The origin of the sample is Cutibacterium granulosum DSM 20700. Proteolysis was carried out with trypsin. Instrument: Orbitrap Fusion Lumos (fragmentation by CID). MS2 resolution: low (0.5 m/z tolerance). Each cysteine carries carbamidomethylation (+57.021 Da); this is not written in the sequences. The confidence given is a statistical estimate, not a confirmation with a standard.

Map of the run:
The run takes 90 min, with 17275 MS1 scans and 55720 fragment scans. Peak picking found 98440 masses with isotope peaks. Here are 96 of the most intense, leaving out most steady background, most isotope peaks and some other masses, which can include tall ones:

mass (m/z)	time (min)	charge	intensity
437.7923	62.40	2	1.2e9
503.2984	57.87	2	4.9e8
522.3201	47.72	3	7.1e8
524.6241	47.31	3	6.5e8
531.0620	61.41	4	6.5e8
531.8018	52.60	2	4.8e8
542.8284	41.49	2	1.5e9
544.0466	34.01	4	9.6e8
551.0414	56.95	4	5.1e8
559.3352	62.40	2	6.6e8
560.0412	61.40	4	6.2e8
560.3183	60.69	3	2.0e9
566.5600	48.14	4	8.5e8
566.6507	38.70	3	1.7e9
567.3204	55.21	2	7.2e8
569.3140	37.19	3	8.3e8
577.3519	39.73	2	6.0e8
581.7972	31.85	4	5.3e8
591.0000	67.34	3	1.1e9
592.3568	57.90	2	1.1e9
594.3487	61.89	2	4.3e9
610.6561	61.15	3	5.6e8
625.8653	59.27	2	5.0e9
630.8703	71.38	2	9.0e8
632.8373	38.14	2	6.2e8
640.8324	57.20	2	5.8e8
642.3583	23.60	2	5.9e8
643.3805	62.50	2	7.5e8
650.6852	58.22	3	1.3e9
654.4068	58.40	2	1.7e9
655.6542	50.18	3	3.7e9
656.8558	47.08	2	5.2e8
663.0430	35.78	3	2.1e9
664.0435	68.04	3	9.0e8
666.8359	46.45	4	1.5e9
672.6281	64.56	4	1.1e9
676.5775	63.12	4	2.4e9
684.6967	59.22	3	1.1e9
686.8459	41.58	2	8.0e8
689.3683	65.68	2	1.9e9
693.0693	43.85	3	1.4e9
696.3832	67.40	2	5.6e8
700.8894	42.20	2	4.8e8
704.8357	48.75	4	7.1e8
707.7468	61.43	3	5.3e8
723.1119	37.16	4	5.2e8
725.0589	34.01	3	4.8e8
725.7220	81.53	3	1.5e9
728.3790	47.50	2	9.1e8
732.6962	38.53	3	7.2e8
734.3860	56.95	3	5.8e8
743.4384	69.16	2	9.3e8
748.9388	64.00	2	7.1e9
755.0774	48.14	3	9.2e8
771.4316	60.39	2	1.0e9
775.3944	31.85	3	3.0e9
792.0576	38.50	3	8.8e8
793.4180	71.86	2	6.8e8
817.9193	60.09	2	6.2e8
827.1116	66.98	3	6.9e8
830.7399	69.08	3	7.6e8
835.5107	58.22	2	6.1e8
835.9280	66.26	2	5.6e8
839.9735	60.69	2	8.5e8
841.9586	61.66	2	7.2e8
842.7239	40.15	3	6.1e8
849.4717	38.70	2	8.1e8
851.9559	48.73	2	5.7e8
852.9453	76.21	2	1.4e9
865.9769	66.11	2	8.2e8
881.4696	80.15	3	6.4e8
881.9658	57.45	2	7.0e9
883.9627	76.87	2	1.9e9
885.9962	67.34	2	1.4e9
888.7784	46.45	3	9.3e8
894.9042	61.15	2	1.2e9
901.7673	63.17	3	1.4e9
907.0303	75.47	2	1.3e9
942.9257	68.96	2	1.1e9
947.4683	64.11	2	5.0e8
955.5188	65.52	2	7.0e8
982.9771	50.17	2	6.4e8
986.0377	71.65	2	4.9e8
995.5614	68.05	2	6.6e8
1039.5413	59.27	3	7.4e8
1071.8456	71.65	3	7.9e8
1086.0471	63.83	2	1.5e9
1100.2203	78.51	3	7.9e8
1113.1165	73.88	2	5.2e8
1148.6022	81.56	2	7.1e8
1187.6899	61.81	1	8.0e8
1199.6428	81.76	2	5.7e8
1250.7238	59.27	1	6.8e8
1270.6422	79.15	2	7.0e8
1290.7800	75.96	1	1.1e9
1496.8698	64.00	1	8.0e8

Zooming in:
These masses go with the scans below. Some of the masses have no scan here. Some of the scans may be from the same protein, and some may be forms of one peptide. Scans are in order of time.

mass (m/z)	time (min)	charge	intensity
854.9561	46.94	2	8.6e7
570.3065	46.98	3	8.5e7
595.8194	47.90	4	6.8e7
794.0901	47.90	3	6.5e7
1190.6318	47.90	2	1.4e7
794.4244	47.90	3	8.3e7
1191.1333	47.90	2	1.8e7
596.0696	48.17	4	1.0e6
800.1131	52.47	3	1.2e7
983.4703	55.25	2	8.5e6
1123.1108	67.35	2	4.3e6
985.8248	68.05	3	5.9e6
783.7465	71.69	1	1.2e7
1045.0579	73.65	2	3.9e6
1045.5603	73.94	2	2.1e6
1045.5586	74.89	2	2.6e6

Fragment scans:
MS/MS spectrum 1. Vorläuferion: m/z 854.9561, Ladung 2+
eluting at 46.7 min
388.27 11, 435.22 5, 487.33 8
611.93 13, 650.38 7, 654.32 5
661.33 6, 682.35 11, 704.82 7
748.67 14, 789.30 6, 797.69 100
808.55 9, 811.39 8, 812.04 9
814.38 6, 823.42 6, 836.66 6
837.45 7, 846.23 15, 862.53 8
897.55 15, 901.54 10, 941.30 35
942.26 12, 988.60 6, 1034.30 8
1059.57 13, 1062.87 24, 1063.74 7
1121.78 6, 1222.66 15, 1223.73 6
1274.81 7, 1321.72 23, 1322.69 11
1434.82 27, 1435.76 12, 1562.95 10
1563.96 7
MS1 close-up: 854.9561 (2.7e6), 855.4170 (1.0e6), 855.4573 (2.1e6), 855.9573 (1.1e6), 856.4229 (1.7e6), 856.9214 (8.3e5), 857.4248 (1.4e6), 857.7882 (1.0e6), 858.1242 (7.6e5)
Peak labels: 388.27 is y3; 435.22 is b3; 487.33 is y4; 611.93 is b10 2+; 650.38 is y5; 661.33 is b11 2+; 797.69 is y13 2+; 808.55 is y7; 846.23 is prec-H2O 2+; 901.54 is b7; 988.60 is b8; 1059.57 is b9; 1222.66 is b10; 1223.73 is b10 iso1; 1274.81 is y11; 1321.72 is b11; 1322.69 is b11 iso1; 1434.82 is b12; 1435.76 is b12 iso1; 1562.95 is b13; 1563.96 is b13 iso1
Matches: {"DYRPQQISAYVLQK": "99%"}

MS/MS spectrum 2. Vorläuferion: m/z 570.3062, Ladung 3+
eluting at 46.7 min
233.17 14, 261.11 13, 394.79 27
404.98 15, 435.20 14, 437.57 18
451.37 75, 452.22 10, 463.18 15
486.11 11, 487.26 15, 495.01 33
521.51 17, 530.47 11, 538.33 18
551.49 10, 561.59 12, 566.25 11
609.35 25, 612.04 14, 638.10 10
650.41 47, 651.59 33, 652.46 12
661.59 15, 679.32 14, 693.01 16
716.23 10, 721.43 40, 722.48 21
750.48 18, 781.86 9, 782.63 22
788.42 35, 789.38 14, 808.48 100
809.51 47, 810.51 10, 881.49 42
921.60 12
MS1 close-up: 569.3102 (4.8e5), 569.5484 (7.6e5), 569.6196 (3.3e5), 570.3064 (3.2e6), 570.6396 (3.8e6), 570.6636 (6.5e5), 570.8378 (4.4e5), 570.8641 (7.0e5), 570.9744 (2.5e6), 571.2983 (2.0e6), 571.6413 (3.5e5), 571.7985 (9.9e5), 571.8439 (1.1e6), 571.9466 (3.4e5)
The same neutral mass as scan 1, in a different charge state and at about the same time. Recurring here: scan 1's b3, b10 2+, b11 2+, y4, y5 and y7.
Peak labels: 261.11 is b2-H2O; 394.79 is b6 2+; 404.98 is y7 2+; 435.20 is b3; 451.37 is b7 2+; 487.26 is y4; 495.01 is b8 2+; 521.51 is b9-H2O 2+; 530.47 is b9 2+; 612.04 is b10 2+; 638.10 is y11 2+; 650.41 is y5; 661.59 is b11 2+; 716.23 is y12 2+; 721.43 is y6; 722.48 is y6 iso1; 781.86 is b13 2+; 788.42 is b6; 789.38 is b6 iso1; 808.48 is y7; 809.51 is y7 iso1; 921.60 is y8
Matches: {"DYRPQQISAYVLQK": "99%"}

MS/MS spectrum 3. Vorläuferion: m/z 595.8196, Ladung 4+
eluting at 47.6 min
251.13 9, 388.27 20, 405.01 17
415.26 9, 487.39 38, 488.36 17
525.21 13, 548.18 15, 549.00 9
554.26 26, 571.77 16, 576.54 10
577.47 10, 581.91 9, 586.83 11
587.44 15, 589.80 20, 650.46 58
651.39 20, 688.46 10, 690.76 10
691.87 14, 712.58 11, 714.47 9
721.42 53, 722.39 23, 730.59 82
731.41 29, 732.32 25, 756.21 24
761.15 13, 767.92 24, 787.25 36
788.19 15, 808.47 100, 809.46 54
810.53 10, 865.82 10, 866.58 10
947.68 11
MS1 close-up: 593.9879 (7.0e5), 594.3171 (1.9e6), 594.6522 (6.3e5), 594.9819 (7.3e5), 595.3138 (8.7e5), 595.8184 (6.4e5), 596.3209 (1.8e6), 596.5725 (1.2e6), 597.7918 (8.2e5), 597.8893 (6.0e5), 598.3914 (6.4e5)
Relative to scan 1, this peptide measures about 671.35 Da heavier. Recurring here: scan 1's y3, y4, y5 and y7. Moved by the same mass, divided by the ion's charge: scan 1's b10 2+ to 947.68 (b16 2+ here).
Peak labels: 388.27 is y3; 415.26 is b4; 487.39 is y4; 488.36 is y4 iso1; 525.21 is b13 3+ or y9 2+; 554.26 is b14 3+ or b9 2+; 589.80 is y10 2+; 650.46 is y5; 651.39 is y5 iso1; 721.42 is y6; 722.39 is y6 iso1; 730.59 is b12 2+; 787.25 is b13 2+ or b7; 808.47 is y7; 809.46 is y7 iso1; 865.82 is b15 2+; 947.68 is b16 2+
Matches: {"VSIDEKDYRPQQISAYVLQK": "99%"}

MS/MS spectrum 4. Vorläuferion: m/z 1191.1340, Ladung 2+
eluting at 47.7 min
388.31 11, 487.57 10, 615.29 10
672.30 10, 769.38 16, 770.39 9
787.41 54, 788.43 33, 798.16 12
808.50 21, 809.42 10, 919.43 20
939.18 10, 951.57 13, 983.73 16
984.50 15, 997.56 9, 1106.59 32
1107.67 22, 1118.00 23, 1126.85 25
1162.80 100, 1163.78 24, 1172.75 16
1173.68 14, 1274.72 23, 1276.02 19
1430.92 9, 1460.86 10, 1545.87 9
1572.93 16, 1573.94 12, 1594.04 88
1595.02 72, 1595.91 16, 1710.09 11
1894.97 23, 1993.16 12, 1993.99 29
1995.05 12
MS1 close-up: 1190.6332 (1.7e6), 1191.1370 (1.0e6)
Peak labels: 388.31 is y3; 672.30 is b6; 769.38 is b7-H2O; 787.41 is b7; 788.43 is b7 iso1; 798.16 is y13 2+; 808.50 is y7; 809.42 is y7 iso1; 919.43 is y15 2+; 997.56 is b17 2+; 1106.59 is b9; 1107.67 is b9 iso1; 1460.86 is b12; 1545.87 is a13; 1710.09 is y14; 1894.97 is b16; 1993.99 is b17; 1995.05 is b17 iso1
Matches: {"VSIDEKDYRPQQ(+0.98)ISAYVLQK": "35%", "VSIDEKDYRPQ(+0.98)QISAYVLQK": "30%", "VSIDEKDYRPQQISAYVLQK selected as M+1": "25%"}

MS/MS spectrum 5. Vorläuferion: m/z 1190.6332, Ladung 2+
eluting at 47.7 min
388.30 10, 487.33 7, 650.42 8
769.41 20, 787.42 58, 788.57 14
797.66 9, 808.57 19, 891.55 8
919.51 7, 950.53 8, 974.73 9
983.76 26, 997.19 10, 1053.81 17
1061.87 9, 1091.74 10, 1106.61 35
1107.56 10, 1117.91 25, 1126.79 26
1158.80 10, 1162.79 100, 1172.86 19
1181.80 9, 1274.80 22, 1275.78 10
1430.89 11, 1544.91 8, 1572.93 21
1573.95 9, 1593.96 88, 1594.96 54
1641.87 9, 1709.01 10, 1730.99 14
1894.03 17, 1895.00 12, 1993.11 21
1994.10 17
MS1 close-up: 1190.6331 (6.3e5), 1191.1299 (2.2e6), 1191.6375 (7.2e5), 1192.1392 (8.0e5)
The same neutral mass as scan 3, in a different charge state and at about the same time. Recurring here: that scan's y3, y4, y5 and y7.
Peak labels: 388.30 is y3; 487.33 is y4; 650.42 is y5; 769.41 is b7-H2O; 787.42 is b7; 788.57 is b7 iso1; 797.66 is y13 2+; 808.57 is y7; 950.53 is b8; 974.73 is y16-H2O 2+; 983.76 is y16 2+; 997.19 is b17 2+; 1053.81 is b18 2+; 1106.61 is b9; 1107.56 is b9 iso1; 1117.91 is b19 2+; 1181.80 is prec-H2O 2+; 1274.80 is y11; 1275.78 is y11 iso1; 1430.89 is y12; 1544.91 is a13; 1572.93 is b13; 1573.95 is b13 iso1; 1593.96 is y13; 1594.96 is y13 iso1; 1641.87 is b14-H2O; 1709.01 is y14; 1730.99 is b15; 1894.03 is b16; 1895.00 is b16 iso1; 1993.11 is b17; 1994.10 is b17 iso1
Matches: {"VSIDEKDYRPQQISAYVLQK": "99%"}

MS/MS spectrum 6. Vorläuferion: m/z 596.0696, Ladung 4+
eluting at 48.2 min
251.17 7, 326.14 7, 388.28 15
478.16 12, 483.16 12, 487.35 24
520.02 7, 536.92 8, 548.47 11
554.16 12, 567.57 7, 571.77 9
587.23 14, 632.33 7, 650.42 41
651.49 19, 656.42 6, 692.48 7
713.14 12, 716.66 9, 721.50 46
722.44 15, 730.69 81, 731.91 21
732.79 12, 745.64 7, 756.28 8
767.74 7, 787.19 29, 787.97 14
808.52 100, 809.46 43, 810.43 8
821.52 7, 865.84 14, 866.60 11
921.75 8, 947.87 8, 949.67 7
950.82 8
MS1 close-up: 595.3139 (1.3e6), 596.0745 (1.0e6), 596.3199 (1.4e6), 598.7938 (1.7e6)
Peak labels: 388.28 is y3; 487.35 is y4; 554.16 is b14 3+ or b9 2+; 650.42 is y5; 651.49 is y5 iso1; 721.50 is y6; 722.44 is y6 iso1; 730.69 is b12 2+; 787.19 is b13 2+; 808.52 is y7; 809.46 is y7 iso1; 821.52 is b14-H2O 2+; 865.84 is b15 2+; 947.87 is b16 2+
Matches: {"VSIDEKDYRPQQISAYVLQK selected as M+1": "98%"}

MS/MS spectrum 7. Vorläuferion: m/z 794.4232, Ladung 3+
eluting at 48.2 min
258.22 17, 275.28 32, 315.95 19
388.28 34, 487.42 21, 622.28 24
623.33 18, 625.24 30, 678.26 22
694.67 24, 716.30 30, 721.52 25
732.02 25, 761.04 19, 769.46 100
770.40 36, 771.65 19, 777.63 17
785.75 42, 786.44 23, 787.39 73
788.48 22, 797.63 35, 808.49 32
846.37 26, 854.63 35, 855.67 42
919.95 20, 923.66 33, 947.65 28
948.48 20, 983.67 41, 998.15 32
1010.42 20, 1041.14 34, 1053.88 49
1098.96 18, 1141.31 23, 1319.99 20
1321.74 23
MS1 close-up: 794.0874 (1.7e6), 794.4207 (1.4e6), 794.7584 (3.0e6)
Peak labels: 258.22 is y2-NH3; 275.28 is y2; 388.28 is y3; 487.42 is y4; 694.67 is y17 3+; 716.30 is y12 2+; 721.52 is y6; 769.46 is b7-H2O; 770.40 is b7-H2O iso1; 787.39 is b7; 788.48 is b7 iso1; 797.63 is y13 2+; 808.49 is y7; 947.65 is b16 2+; 983.67 is y16 2+; 1041.14 is y17 2+; 1053.88 is b18 2+; 1141.31 is y19 2+
Matches: {"VSIDEKDYRPQQISAYVLQK selected as M+1": "98%"}

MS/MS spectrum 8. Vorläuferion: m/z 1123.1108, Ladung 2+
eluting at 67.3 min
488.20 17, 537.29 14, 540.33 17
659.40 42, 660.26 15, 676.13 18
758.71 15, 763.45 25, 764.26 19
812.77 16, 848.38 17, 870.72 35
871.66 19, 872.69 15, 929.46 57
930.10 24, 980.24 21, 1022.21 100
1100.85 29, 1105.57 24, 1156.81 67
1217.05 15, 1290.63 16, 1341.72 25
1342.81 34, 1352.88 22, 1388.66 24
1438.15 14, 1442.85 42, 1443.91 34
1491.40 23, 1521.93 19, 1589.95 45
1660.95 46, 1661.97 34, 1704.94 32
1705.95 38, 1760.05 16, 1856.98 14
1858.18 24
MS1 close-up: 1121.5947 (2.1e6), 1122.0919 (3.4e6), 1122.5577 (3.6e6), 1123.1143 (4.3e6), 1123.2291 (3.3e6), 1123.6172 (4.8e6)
Peak labels: 659.40 is y6; 660.26 is y6 iso1; 930.10 is y18 2+; 1022.21 is y20 2+; 1156.81 is y11; 1341.72 is y13; 1442.85 is y14; 1443.91 is y14 iso1; 1589.95 is y15; 1660.95 is y16; 1661.97 is y16 iso1; 1760.05 is y17
Matches: {"TTPSVVAFTNAGEVLVGEVAKR": "99%"}

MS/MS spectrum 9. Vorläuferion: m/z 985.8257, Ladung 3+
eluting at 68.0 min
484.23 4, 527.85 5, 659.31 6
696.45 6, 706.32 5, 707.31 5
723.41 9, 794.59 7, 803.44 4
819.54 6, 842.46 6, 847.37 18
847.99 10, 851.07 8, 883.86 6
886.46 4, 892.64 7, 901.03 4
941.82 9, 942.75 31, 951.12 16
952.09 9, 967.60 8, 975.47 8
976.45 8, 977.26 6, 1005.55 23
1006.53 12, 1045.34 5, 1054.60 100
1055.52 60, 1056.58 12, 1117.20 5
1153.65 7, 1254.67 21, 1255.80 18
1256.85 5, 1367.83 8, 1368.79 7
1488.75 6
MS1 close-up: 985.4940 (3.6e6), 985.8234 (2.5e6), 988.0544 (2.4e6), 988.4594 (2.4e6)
Peak labels: 527.85 is y9 2+; 723.41 is y6; 794.59 is b15 2+; 819.54 is b7; 851.07 is b16 2+; 886.46 is y7; 892.64 is b17-H2O 2+; 951.12 is b18 2+; 975.47 is y18 2+; 1005.55 is b9; 1006.53 is b9 iso1; 1054.60 is y9; 1055.52 is y9 iso1; 1153.65 is y10; 1254.67 is y11; 1255.80 is y11 iso1; 1367.83 is y12; 1368.79 is y12 iso1; 1488.75 is b14
Matches: {"RDAEAYLGEPVTN(+0.98)AVITVPAYFSDAQR selected as M+1": "90%"}

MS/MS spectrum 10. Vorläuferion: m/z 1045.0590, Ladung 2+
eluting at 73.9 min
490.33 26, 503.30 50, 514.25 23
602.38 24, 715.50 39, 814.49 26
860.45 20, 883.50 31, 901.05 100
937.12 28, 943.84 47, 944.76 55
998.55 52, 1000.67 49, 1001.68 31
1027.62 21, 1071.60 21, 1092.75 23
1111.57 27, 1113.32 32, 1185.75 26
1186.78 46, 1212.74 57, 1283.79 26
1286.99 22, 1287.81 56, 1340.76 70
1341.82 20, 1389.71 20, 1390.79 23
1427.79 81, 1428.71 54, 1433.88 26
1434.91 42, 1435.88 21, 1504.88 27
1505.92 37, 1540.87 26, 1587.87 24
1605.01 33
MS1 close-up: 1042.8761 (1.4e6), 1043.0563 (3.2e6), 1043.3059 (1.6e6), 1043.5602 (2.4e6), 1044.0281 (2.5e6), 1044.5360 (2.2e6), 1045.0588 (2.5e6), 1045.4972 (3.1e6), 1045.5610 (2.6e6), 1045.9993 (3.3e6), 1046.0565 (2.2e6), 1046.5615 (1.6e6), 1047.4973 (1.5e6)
Against scan 8, this peptide measures about 156.10 Da lighter. Shifted by that mass: scan 8's y6 to 503.30 (y5 here), y11 to 1000.67 (y10 here), y13 to 1185.75 (y12 here), y15 to 1433.88 (y14 here), y16 to 1504.88 (y15 here).
Peak labels: 503.30 is y5; 602.38 is y6; 715.50 is y7; 814.49 is y8; 1000.67 is y10; 1001.68 is y10 iso1; 1071.60 is y11 or b11-H2O; 1185.75 is y12; 1433.88 is y14; 1504.88 is y15
Matches: {"TTPSVVAFTNAGEVLVGEVAK": "90%"}

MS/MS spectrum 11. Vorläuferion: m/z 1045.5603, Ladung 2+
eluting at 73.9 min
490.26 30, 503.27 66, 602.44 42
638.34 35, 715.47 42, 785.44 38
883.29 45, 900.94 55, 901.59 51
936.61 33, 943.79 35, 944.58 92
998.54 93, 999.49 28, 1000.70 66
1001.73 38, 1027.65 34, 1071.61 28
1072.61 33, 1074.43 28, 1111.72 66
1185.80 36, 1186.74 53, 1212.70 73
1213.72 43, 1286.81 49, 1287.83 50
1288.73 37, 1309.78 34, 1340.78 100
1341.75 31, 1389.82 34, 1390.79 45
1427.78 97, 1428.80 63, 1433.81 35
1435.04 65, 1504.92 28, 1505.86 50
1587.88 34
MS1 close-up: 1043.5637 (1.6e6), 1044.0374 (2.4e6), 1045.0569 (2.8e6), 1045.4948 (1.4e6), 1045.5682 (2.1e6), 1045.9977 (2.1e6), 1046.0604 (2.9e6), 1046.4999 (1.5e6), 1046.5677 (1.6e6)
Relative to scan 10, the neutral mass is about 1.00 Da heavier. Recurring here: that scan's y5, y6, y7 and y10.
Peak labels: 503.27 is y5; 602.44 is y6; 638.34 is b7-H2O; 715.47 is y7; 785.44 is b8-H2O; 944.58 is y19 2+; 1000.70 is y10; 1001.73 is y10 iso1; 1071.61 is y11; 1072.61 is b11-H2O; 1186.74 is y12; 1287.83 is y13; 1288.73 is y13 iso1; 1505.86 is y15; 1587.88 is b16
Matches: {"TTPSVVAFTN(+0.98)AGEVLVGEVAK": "90%"}

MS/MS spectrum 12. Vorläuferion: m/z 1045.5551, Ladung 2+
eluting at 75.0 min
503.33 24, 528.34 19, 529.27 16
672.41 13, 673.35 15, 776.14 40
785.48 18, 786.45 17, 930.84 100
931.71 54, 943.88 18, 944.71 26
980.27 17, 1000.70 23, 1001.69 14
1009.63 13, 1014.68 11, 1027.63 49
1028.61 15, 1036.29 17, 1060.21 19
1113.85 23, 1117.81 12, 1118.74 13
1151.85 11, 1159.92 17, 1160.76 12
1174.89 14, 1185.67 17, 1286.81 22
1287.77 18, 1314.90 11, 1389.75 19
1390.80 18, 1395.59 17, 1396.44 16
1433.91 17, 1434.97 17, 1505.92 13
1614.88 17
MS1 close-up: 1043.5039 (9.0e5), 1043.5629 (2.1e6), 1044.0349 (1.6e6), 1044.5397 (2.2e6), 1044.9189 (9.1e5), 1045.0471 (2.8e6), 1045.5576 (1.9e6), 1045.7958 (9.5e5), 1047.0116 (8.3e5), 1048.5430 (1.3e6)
The same precursor as scan 11. Recurring here: that scan's y5, y10, y15 and y19 2+.
Peak labels: 503.33 is y5; 785.48 is b8-H2O; 943.88 is y9; 944.71 is y19 2+; 1000.70 is y10; 1434.97 is y14; 1505.92 is y15
Matches: {"TTPSVVAFTN(+0.98)AGEVLVGEVAK": "55%", "another sequence or form": "45%"}

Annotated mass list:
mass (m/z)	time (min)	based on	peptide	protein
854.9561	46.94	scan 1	DYRPQQISAYVLQK	dnaK
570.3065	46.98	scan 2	DYRPQQISAYVLQK	dnaK
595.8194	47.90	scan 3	VSIDEKDYRPQQISAYVLQK	dnaK
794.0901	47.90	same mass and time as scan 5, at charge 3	VSIDEKDYRPQQISAYVLQK	dnaK
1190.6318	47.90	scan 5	VSIDEKDYRPQQISAYVLQK	dnaK
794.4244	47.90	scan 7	VSIDEKDYRPQQISAYVLQK selected as M+1	dnaK
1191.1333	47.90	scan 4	VSIDEKDYRPQQ(+0.98)ISAYVLQK (uncertain)	dnaK
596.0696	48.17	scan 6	VSIDEKDYRPQQISAYVLQK selected as M+1	dnaK
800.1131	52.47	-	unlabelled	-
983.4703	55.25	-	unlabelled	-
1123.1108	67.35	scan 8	TTPSVVAFTNAGEVLVGEVAKR	dnaK
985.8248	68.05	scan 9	RDAEAYLGEPVTN(+0.98)AVITVPAYFSDAQR selected as M+1	dnaK
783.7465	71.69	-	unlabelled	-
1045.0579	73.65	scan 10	TTPSVVAFTNAGEVLVGEVAK	dnaK
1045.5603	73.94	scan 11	TTPSVVAFTN(+0.98)AGEVLVGEVAK	dnaK
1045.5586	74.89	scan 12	TTPSVVAFTN(+0.98)AGEVLVGEVAK (uncertain)	dnaK, if the peptide is right

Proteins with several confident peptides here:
- Scans 1, 2, 3, 4, 5, 6, 7, 8, 9, 10 and 11: 5 peptides of Chaperone protein DnaK (dnaK, U1FCX6). These scans cover residues 35-56, 79-98 and 101-127 of its 615 residues. Scan 12 may belong here too.